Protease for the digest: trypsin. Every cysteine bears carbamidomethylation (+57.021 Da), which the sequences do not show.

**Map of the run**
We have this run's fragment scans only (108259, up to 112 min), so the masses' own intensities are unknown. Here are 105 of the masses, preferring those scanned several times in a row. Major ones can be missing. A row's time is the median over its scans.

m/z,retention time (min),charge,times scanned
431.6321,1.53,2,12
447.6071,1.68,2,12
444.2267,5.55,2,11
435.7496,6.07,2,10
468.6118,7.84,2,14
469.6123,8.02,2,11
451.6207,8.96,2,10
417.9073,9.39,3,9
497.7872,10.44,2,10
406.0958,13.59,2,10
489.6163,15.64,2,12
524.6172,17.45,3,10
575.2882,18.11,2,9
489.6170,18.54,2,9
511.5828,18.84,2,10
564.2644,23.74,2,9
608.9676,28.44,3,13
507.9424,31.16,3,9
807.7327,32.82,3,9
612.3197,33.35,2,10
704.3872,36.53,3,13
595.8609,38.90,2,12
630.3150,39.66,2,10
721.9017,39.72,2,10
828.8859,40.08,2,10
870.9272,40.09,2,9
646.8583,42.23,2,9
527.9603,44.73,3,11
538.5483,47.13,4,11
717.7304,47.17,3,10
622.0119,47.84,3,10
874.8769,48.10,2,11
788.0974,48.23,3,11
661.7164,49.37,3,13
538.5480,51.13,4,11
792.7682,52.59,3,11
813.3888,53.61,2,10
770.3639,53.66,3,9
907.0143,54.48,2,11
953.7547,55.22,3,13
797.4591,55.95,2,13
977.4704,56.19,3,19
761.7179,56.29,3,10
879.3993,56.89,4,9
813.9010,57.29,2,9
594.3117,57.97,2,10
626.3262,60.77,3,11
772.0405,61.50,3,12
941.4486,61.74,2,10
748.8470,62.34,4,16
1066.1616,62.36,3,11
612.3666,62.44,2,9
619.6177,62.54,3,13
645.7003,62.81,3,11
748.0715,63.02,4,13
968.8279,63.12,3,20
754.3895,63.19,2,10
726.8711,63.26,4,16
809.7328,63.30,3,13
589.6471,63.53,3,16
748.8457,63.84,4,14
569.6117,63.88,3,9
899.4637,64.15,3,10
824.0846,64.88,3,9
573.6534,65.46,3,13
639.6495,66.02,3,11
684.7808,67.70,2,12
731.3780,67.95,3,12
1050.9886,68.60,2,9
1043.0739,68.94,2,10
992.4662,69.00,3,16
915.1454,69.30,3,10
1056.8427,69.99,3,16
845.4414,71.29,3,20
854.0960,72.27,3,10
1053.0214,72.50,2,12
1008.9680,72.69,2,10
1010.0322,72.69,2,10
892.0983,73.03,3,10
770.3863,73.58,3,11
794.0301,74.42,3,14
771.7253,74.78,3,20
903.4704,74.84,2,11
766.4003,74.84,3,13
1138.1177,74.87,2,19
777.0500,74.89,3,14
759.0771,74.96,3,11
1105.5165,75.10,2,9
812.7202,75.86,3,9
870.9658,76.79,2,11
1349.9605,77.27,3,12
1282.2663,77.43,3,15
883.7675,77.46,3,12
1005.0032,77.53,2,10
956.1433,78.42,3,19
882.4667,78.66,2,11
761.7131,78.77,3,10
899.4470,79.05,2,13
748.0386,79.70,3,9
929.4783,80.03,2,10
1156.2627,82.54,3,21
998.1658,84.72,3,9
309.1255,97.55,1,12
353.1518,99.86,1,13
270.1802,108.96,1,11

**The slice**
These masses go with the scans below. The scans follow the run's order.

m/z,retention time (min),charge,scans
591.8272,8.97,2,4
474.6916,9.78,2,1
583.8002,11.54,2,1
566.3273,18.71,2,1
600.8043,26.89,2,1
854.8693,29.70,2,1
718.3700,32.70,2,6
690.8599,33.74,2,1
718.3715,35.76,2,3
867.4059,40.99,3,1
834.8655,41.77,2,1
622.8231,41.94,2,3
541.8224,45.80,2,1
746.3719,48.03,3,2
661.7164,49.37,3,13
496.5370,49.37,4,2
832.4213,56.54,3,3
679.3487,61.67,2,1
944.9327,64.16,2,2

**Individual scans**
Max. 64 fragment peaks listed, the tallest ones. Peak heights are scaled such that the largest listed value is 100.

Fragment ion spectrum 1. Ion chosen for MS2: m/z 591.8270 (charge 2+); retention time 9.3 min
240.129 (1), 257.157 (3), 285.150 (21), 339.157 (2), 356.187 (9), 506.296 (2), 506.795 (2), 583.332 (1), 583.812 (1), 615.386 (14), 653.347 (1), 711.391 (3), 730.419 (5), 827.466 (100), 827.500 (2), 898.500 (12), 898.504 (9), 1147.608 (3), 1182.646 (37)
Matches: {"GNIAPDGGVVKR": "45%", "GNLAPDGGVVKR": "45%"}
Peak annotations (best match):
257.157 a3
285.150 b3
339.157 b4-17
356.187 b4
506.296 y10(2+)
506.795 y10(2+) isotope
615.386 y6
730.419 y7
827.466 y8
898.504 y9
1182.646 prec

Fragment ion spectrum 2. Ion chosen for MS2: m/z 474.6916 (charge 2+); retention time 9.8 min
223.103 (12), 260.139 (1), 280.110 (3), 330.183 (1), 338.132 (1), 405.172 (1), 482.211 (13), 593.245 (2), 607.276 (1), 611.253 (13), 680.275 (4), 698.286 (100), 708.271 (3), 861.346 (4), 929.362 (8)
Matches: {"SYSECFR": "99%"}
Peak annotations:
223.103 a2
338.132 b3
482.211 y3
593.245 y4-18
611.253 y4
680.275 y5-18
698.286 y5
861.346 y6

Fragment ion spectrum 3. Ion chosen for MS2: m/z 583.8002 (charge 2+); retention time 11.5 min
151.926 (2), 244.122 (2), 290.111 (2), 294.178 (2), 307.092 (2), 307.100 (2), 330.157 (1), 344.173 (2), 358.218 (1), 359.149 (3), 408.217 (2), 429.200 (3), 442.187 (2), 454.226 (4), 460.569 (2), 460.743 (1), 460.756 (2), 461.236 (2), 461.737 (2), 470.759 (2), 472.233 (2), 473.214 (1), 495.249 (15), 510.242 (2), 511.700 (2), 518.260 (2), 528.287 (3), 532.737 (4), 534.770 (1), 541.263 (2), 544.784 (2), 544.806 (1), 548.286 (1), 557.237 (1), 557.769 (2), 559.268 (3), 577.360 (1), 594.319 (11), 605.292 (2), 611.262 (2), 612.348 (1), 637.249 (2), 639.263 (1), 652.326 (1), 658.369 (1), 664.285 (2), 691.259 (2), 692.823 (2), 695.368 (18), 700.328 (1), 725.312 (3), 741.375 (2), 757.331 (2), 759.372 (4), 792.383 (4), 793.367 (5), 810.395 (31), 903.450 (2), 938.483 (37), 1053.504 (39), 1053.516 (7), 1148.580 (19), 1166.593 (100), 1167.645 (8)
Matches: {"IDKDTVSNFK": "99%"}
Peak annotations:
294.178 y2
359.149 internal DKD
408.217 y3
454.226 b4-18
460.743 y8-18(2+)
461.236 y8-17(2+)
472.233 b4
495.249 y4
518.260 y9-18(2+)
594.319 y5
695.368 y6
741.375 b7-18
759.372 b7
792.383 y7-18
793.367 y7-17
810.395 y7
938.483 y8
1053.516 y9
1166.593 prec

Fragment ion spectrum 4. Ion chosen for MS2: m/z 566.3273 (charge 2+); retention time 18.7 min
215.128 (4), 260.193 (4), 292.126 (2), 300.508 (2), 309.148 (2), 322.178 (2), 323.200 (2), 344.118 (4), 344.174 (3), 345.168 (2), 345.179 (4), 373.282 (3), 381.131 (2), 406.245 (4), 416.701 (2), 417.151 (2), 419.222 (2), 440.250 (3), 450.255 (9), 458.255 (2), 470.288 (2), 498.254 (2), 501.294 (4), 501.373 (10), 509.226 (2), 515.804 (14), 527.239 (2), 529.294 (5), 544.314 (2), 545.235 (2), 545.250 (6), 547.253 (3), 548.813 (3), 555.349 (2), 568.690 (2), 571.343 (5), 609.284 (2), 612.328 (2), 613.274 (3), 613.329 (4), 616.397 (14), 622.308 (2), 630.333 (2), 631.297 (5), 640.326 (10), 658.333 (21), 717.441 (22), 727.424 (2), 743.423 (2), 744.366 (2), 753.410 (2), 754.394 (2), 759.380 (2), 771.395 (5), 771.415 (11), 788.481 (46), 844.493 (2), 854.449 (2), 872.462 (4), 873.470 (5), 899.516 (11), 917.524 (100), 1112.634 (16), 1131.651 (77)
Matches: {"TIEATDKILK": "50%", "TLEATDKILK": "50%"}
Peak annotations (best match):
260.193 y2
344.174 b3
373.282 y3
450.255 y8-18(2+)
458.255 internal TDKI
498.254 b5-18
501.373 y4
515.804 y9(2+)
613.274 b6-18
616.397 y5
631.297 b6
717.441 y6
759.380 b7
788.481 y7
854.449 b8-18
872.462 b8
899.516 y8-18
917.524 y8
1131.651 prec

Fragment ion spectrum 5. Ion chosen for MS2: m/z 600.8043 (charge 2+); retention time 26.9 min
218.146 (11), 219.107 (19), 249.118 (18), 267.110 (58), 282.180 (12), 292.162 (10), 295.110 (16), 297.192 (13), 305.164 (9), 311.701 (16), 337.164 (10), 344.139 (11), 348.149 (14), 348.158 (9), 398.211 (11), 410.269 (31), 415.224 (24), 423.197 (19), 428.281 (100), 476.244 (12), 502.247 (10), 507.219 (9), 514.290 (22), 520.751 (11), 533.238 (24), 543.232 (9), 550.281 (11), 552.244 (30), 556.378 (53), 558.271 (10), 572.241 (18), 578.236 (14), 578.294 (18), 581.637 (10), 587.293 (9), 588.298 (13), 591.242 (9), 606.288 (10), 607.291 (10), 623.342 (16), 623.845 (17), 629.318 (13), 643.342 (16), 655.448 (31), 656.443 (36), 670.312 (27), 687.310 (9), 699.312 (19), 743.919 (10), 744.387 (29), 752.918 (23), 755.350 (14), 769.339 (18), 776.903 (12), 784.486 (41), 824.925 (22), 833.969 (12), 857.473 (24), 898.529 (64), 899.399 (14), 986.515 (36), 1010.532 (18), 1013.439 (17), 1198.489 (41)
Matches: {"DVELTEVGPNK": "90%"}
Peak annotations:
344.139 b3
398.211 y4-17
415.224 y4
514.290 y5
558.271 b5
643.342 y6
687.310 b6
744.387 y7
857.473 y8
986.515 y9

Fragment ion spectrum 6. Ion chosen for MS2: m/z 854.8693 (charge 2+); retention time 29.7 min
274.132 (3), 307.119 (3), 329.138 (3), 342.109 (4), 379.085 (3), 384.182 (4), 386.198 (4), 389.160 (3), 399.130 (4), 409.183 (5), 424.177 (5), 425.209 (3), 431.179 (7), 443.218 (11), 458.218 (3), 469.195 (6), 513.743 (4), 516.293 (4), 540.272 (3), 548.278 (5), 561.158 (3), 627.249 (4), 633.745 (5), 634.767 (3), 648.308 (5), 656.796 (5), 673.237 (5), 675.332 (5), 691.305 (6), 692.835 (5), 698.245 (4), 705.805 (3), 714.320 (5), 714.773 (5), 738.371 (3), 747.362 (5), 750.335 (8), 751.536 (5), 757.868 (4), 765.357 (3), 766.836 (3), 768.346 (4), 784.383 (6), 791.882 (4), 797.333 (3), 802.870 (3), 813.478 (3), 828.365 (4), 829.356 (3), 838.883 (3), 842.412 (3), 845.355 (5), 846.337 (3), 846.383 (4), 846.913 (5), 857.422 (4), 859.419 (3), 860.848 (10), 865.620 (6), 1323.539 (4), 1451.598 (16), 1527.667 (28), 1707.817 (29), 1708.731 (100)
Matches: {"SAVQGPPERDLCGCY": "99%"}
Peak annotations:
342.109 y2
386.198 b4
399.130 y3
425.209 b5-18
443.218 b5
540.272 b6
766.836 y13-18(2+)
1323.539 y11
1451.598 y12
1527.667 b14
1708.731 prec

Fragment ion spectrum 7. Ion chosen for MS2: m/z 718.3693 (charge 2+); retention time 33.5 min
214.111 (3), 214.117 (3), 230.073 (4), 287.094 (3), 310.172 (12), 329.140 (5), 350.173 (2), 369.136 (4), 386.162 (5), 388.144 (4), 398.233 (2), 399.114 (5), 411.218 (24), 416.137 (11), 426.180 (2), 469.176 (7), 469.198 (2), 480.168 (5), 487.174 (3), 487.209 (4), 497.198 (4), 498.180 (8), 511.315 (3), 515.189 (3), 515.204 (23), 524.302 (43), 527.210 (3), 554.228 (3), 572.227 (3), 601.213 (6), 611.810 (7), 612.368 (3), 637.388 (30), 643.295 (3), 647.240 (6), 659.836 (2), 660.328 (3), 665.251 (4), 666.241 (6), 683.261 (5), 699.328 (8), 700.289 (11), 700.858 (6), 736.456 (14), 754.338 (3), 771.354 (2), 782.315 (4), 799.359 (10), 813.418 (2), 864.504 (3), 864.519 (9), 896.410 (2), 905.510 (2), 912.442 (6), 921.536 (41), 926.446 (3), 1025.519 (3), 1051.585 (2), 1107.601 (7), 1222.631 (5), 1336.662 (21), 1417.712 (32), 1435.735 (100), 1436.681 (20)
Matches: {"VNDGEGQVILTYK": "90%", "VNDGEGQVLLTYK": "5%"}
Peak annotations (best match):
214.117 b2
310.172 y2
329.140 b3
369.136 b4-17
386.162 b4
411.218 y3
416.137 internal NDGE
487.209 a5
497.198 b5-18
498.180 b5-17
515.204 b5
524.302 y4
554.228 b6-18
572.227 b6
611.810 y11(2+)
637.388 y5
659.836 y12-18(2+)
660.328 y12-17(2+)
683.261 b7-17
700.289 b7
736.456 y6
771.354 a8
782.315 b8-17
799.359 b8
864.519 y7
912.442 b9
921.536 y8
1025.519 b10
1107.601 y10
1222.631 y11
1336.662 y12
1435.735 prec

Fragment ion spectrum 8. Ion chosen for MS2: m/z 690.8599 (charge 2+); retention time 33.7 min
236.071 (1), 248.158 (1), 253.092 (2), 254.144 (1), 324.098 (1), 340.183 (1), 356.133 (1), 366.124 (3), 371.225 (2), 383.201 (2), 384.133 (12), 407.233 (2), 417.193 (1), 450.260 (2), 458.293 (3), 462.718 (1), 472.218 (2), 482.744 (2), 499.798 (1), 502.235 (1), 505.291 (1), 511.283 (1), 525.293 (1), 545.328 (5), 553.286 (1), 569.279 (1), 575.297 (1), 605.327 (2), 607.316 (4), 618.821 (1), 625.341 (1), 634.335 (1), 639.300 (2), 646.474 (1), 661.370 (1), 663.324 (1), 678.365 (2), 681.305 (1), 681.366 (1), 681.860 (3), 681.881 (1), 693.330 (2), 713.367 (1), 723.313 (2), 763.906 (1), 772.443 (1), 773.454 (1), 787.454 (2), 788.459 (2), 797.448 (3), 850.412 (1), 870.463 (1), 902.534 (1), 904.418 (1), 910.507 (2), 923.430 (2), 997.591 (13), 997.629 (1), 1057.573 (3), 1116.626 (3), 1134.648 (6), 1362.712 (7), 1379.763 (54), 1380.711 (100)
Matches: {"MDHPIEISPLTK": "99%"}
Peak annotations:
248.158 y2
340.183 internal PIE
366.124 b3-18
384.133 b3
458.293 y4
545.328 y5
625.341 y11(2+)
681.860 prec-18(2+)
723.313 b6
787.454 y7
923.430 b8
997.591 y9
1134.648 y10
1380.711 prec

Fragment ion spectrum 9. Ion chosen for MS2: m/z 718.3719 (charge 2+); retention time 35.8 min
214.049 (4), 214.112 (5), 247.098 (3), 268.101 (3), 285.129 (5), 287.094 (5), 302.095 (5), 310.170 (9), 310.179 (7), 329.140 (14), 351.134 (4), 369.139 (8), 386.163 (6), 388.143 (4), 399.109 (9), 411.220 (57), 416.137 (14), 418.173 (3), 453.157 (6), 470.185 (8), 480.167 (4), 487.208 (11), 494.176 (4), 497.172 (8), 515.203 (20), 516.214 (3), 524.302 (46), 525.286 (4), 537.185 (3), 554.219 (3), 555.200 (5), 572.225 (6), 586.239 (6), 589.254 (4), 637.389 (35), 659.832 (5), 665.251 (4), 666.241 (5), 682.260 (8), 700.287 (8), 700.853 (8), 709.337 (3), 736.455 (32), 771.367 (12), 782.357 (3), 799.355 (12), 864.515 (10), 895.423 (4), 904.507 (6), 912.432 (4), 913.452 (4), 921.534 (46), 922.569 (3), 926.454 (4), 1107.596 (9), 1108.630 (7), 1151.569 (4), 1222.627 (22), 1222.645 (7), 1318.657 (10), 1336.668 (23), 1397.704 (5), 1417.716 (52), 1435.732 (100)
Same precursor as scan 7, but 2 min later. The peaks in common include that scan's y4, y5, y6, y7, y8, y10, y11 and y12.
Matches: {"VNDGEGQVILTYK": "90%", "VNDGEGQVLLTYK": "5%"}
Peak annotations (best match):
287.094 internal NDG
302.095 internal DGE
310.179 y2
329.140 b3
369.139 b4-17
386.163 b4
411.220 y3
416.137 internal NDGE
487.208 a5
515.203 b5
524.302 y4
554.219 b6-18
555.200 b6-17
572.225 b6
637.389 y5
659.832 y12-18(2+)
700.287 b7
736.455 y6
799.355 b8
864.515 y7
895.423 b9-17
904.507 y8-17
912.432 b9
921.534 y8
1107.596 y10
1222.627 y11
1318.657 y12-18
1336.668 y12
1435.732 prec

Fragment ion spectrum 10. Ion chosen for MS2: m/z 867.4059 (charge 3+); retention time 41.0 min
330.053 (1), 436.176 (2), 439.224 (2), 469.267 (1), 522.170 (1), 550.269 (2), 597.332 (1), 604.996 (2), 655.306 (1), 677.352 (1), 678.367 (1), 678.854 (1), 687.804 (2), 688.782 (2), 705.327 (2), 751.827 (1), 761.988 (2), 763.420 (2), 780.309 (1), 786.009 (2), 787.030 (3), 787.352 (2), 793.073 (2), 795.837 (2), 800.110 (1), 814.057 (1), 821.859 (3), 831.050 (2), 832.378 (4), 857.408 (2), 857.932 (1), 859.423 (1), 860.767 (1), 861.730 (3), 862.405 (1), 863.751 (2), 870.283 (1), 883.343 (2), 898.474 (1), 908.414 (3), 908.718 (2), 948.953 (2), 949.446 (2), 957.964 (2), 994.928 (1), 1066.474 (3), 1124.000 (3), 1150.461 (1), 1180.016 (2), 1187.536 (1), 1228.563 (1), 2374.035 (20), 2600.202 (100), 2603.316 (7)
Matches: unassigned

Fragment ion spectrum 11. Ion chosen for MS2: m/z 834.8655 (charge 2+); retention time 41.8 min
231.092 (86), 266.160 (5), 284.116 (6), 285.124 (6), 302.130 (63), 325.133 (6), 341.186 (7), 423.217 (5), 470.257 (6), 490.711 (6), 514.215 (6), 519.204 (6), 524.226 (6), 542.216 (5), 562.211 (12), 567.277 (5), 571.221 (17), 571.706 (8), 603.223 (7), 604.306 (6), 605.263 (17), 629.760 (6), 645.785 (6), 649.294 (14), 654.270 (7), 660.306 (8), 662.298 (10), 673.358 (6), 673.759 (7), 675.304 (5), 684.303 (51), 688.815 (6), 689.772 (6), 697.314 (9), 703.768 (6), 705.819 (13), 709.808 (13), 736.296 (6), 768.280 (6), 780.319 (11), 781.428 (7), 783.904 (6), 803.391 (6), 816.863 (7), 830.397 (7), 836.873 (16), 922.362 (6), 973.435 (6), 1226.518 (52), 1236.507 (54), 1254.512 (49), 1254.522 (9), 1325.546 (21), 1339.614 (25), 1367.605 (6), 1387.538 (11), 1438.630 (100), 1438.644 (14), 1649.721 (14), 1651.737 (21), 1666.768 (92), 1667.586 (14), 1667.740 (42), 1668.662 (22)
Matches: {"SGSFYHTCGGSLIAPD": "85%"}
Peak annotations:
302.130 y3
542.216 b5
562.211 b11-18(2+)
571.221 b11(2+)
645.785 y12(2+)
675.304 b13-18(2+)
684.303 b13(2+)
780.319 b7
922.362 b8-18
1226.518 a12
1236.507 b12-18
1254.522 b12
1367.605 b13
1438.644 b14

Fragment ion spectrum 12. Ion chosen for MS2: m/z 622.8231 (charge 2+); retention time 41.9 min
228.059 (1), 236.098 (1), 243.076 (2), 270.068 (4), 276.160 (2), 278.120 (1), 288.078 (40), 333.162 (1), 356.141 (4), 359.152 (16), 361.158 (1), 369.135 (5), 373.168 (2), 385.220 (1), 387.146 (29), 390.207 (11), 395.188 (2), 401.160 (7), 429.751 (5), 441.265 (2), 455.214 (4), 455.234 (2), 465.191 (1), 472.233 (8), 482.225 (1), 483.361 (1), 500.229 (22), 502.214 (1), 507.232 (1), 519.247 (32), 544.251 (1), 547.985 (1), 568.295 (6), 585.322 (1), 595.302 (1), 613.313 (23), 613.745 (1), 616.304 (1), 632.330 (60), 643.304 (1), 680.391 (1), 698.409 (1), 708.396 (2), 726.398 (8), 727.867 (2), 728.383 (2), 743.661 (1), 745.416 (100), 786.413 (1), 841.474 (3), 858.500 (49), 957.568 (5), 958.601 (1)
Matches: {"DGDVILLENTR": "99%"}
Peak annotations:
270.068 b3-18
276.160 y2
288.078 b3
359.152 a4
369.135 b4-18
387.146 b4
390.207 y3
429.751 y7(2+)
441.265 internal DVIL
472.233 a5
482.225 b5-18
500.229 b5
502.214 y4-17
519.247 y4
585.322 a6
595.302 b6-18
613.313 b6
632.330 y5
708.396 b7-18
726.398 b7
728.383 y6-17
745.416 y6
841.474 y7-17
858.500 y7
957.568 y8

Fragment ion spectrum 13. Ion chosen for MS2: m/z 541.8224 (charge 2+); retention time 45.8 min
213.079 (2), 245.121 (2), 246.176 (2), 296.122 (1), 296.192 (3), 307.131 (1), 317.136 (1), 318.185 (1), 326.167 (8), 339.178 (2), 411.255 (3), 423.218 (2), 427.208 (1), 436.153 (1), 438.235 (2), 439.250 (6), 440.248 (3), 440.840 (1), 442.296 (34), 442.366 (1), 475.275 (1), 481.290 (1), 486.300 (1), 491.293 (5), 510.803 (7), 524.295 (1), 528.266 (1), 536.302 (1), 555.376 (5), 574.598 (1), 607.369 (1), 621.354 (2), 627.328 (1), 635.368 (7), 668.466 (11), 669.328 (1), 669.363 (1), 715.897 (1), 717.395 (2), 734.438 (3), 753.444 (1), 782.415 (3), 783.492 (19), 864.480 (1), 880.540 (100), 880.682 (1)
Matches: {"TTPDLIPVVK": "99%"}
Peak annotations:
246.176 y2
296.192 internal PVV
326.167 internal PDL
439.250 internal PDLI
442.296 y4
491.293 y9(2+)
528.266 b5
536.302 internal PDLIP
555.376 y5
635.368 internal PDLIPV
668.466 y6
783.492 y7
880.540 y8

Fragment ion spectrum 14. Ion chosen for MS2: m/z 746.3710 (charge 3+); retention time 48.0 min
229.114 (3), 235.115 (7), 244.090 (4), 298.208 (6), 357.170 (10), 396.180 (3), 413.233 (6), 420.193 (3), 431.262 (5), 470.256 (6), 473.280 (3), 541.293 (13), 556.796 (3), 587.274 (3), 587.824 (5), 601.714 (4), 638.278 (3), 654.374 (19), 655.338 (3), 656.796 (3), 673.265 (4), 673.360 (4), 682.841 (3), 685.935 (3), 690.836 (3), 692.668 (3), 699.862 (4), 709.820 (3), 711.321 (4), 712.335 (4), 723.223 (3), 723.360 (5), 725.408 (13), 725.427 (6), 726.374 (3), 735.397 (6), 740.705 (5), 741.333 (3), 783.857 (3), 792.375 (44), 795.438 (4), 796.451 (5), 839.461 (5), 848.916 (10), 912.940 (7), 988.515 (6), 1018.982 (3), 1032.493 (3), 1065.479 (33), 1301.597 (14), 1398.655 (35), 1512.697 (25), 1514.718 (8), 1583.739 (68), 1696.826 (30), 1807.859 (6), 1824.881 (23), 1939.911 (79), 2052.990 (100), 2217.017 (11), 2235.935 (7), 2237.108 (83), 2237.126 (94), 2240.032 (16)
Matches: {"AIIDQIANPHVPEAGETYNGK": "99%"}
Peak annotations:
244.090 internal DQ
298.208 b3
413.233 b4
420.193 y8(2+)
470.256 internal IIDQ
541.293 b5
654.374 b6
690.836 y13-18(2+)
699.862 b13(2+)
711.321 y6
725.427 b7
726.374 b14-18(2+)
735.397 b14(2+)
740.705 prec-17(3+)
783.857 y15-17(2+)
792.375 y15(2+)
839.461 b8
848.916 y16(2+)
912.940 y17(2+)
1065.479 y10
1301.597 y12
1398.655 y13
1512.697 y14
1583.739 y15
1696.826 y16
1807.859 y17-17
1824.881 y17
1939.911 y18
2052.990 y19
2237.108 prec

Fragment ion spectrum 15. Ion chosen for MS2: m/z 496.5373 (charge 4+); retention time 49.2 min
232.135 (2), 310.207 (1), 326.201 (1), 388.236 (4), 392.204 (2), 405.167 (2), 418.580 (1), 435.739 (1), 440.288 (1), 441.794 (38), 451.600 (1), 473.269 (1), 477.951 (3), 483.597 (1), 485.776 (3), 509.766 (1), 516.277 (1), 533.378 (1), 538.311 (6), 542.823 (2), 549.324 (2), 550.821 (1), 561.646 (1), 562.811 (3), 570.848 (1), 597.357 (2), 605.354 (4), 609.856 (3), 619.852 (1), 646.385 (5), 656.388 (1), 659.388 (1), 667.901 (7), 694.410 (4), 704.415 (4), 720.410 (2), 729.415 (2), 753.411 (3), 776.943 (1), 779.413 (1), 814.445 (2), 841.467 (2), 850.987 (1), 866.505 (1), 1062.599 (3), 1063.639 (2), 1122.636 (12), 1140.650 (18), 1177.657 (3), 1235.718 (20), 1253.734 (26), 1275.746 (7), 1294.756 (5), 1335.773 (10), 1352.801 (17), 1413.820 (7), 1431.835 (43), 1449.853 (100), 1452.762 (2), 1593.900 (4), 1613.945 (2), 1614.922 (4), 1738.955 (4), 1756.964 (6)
Matches: {"LIGSYPVIGIRPTIDGRR": "99%"}
Peak annotations:
310.207 internal PVI
388.236 y3
418.580 y11(3+)
451.600 y12(3+)
473.269 internal YPVI
485.776 y8(2+)
516.277 b5-18
538.311 y14(3+)
667.901 y12-18(2+)
814.445 y7
841.467 y15-18(2+)
1122.636 y10-18
1140.650 y10
1235.718 y11-18
1253.734 y11
1335.773 y12-17
1352.801 y12
1431.835 y13-18
1449.853 y13
1738.955 y16-18
1756.964 y16

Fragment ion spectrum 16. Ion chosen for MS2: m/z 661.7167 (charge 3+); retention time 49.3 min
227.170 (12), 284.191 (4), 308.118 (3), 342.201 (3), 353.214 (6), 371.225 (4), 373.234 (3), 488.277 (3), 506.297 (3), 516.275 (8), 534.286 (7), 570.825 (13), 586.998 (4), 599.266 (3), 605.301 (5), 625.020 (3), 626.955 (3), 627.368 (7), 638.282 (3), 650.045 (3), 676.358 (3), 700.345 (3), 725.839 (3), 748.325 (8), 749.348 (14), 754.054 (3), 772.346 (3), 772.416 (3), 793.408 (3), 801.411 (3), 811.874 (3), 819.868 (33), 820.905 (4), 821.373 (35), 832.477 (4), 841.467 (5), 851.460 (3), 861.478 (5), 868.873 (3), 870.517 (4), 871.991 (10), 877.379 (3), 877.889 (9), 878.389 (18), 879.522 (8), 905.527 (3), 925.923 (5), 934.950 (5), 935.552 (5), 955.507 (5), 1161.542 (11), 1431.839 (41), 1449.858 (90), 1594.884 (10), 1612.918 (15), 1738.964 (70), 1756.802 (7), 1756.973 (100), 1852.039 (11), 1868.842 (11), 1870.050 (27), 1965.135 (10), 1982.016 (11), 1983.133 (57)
Matches: {"LIGSYPVIGIRPTIDGRR": "90%"}
Peak annotations:
227.170 b2
284.191 b3
353.214 b4-18
371.225 b4
506.297 a5
516.275 b5-18
534.286 b5
570.825 y10(2+)
627.368 y11(2+)
841.467 y15-18(2+)
1431.839 y13-18
1449.858 y13
1594.884 y14-18
1612.918 y14
1738.964 y16-18
1756.973 y16
1852.039 y17-18
1870.050 y17
1983.133 prec

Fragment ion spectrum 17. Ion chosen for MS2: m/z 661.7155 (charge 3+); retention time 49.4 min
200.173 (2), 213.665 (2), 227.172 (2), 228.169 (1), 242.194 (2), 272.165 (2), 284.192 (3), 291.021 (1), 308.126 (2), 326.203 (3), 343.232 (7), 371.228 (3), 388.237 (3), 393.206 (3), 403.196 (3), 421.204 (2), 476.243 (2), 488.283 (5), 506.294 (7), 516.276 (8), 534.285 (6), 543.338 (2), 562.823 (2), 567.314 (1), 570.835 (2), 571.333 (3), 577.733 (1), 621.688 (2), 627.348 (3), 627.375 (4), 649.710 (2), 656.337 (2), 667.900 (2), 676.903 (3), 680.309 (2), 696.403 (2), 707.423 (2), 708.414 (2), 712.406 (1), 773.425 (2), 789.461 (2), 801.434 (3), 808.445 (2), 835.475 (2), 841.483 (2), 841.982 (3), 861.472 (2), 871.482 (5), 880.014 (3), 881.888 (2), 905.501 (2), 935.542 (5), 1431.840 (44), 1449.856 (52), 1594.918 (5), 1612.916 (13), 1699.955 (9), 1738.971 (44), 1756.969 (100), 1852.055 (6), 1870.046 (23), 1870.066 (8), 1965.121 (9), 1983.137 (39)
Same precursor as scan 16 and at about the same time. Shared peaks include scan 16's b4, b5, y10(2+), y11(2+), y13, y14, y16 and y17.
Matches: {"LIGSYPVIGIRPTIDGRR": "99%"}
Peak annotations:
227.172 b2
284.192 b3
343.232 a4
371.228 b4
388.237 y3
421.204 internal IGSY
506.294 a5
516.276 b5-18
534.285 b5
570.835 y10(2+)
627.375 y11(2+)
667.900 y12-18(2+)
676.903 y12(2+)
712.406 b7-18
789.461 b15-18(2+)
841.483 y15-18(2+)
841.982 y15-17(2+)
935.542 y17(2+)
1431.840 y13-18
1449.856 y13
1594.918 y14-18
1612.916 y14
1699.955 y15
1738.971 y16-18
1756.969 y16
1852.055 y17-18
1870.066 y17
1983.137 prec

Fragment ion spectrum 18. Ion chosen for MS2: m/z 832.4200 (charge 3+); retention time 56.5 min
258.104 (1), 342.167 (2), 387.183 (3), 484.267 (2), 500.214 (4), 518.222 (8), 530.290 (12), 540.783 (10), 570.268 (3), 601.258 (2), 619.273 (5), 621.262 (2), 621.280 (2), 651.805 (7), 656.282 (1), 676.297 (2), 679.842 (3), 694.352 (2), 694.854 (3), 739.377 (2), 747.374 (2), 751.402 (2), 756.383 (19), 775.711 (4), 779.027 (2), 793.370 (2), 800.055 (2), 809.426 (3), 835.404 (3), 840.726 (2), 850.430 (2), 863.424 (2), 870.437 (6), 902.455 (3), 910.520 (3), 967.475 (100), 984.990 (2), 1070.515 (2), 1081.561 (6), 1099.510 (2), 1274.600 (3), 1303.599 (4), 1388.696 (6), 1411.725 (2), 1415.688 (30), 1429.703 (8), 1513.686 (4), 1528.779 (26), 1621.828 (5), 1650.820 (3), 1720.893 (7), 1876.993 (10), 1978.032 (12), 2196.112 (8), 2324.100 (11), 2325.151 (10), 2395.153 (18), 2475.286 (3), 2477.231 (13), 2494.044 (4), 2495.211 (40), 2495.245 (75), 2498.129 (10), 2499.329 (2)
Matches: {"VAESMTGVVQHYIIPNPEPGTQK": "99%"}
Peak annotations:
387.183 b4
500.214 b5-18
518.222 b5
530.290 y5
540.783 y10(2+)
570.268 b11(2+)
601.258 b6-18
619.273 b6
651.805 b12(2+)
676.297 b7
747.374 y13(2+)
756.383 y7
870.437 y8
967.475 y9
1415.688 b13
1528.779 b14
1621.828 y14
1720.893 y15
1876.993 y17
1978.032 y18
2196.112 y20
2325.151 y21
2495.245 prec

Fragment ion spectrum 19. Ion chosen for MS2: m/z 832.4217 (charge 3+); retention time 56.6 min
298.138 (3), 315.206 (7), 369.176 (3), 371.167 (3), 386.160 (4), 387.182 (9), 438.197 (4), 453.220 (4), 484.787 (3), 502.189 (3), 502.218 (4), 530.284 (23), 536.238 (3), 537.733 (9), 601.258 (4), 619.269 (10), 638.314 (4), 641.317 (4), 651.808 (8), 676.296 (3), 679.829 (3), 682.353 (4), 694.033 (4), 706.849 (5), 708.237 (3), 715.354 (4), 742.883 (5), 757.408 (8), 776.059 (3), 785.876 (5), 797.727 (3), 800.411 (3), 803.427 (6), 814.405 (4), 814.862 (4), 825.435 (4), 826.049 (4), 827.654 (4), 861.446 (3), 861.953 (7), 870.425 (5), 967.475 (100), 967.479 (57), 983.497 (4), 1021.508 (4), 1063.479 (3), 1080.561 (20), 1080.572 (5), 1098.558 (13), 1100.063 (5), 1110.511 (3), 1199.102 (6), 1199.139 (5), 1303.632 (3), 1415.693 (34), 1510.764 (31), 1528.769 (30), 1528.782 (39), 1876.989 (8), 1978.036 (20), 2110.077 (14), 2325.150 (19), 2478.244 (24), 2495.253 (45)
The same precursor as scan 18 and at about the same time. The peaks in common include that scan's b13, b14, y5, y8, y9, y17, y18 and y21.
Matches: {"VAESMTGVVQHYIIPNPEPGTQK": "98%"}
Peak annotations:
369.176 b4-18
387.182 b4
438.197 internal PNPE
530.284 y5
601.258 b6-18
619.269 b6
641.317 y6-18
651.808 b12(2+)
676.296 b7
861.446 b16-18(2+)
870.425 y8
967.479 y9
983.497 b18(2+)
1080.572 y10
1098.558 y20(2+)
1415.693 b13
1510.764 b14-18
1528.782 b14
1876.989 y17
1978.036 y18
2325.150 y21
2495.253 prec

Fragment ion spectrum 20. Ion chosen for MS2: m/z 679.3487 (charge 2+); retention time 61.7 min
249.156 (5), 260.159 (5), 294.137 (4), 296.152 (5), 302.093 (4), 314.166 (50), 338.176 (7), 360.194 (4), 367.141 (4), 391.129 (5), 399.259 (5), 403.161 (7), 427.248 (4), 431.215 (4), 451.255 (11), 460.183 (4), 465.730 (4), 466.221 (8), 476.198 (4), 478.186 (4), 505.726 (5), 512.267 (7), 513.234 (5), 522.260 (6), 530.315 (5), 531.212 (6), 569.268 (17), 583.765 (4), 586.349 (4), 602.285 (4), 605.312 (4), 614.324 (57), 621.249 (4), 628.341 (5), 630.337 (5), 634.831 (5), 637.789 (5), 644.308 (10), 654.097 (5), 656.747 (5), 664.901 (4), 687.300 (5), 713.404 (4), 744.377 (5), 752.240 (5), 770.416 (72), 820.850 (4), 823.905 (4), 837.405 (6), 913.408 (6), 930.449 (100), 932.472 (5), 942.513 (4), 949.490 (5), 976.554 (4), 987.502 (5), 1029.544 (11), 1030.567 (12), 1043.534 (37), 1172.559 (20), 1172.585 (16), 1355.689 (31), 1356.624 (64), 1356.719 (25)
Matches: {"AIEICGVYLYR picked at isotope +1": "99%"}
Peak annotations:
314.166 b3
338.176 y2
399.259 a4
403.161 internal EIC
427.248 b4
460.183 internal EICG
465.730 y7(2+)
569.268 b5-18
614.324 y4
634.831 y10-17(2+)
644.308 b6
713.404 y5
770.416 y6
913.408 y7-17
930.449 y7
1043.534 y8
1172.585 y9

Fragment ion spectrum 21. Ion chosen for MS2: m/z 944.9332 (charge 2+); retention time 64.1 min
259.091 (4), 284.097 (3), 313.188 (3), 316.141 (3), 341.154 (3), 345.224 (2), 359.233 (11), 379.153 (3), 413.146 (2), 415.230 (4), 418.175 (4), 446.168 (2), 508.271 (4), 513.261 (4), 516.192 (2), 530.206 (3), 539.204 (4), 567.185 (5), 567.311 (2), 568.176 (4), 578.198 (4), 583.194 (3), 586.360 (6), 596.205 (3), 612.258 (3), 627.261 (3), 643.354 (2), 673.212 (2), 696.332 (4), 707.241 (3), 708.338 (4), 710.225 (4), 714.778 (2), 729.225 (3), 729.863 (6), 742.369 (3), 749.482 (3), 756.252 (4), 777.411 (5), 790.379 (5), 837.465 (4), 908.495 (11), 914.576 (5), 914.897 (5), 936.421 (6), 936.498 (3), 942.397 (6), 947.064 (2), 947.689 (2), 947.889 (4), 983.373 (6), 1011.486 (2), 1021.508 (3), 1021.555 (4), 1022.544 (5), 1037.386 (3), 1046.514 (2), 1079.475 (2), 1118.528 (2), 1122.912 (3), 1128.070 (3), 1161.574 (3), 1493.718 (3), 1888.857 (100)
Matches: {"GDAYCGMLNASYNLALR": "90%"}
Peak annotations:
359.233 y3
567.185 b5
586.360 y5
936.421 prec-17(2+)
1021.555 y9
1888.857 prec

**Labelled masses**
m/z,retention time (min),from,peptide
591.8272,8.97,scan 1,GNIAPDGGVVKR (I or L uncertain)
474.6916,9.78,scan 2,SYSECFR
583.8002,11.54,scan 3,IDKDTVSNFK
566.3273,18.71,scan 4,TIEATDKILK (I or L uncertain)
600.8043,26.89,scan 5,DVELTEVGPNK
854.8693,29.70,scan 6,SAVQGPPERDLCGCY
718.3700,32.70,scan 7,VNDGEGQVILTYK
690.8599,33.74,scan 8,MDHPIEISPLTK
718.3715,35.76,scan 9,VNDGEGQVILTYK
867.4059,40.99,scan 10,unassigned
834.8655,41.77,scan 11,SGSFYHTCGGSLIAPD
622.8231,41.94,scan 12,DGDVILLENTR
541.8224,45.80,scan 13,TTPDLIPVVK
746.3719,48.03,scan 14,AIIDQIANPHVPEAGETYNGK
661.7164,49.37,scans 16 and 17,LIGSYPVIGIRPTIDGRR
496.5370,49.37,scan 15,LIGSYPVIGIRPTIDGRR
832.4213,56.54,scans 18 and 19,VAESMTGVVQHYIIPNPEPGTQK
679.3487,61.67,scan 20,AIEICGVYLYR picked at isotope +1
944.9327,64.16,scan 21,GDAYCGMLNASYNLALR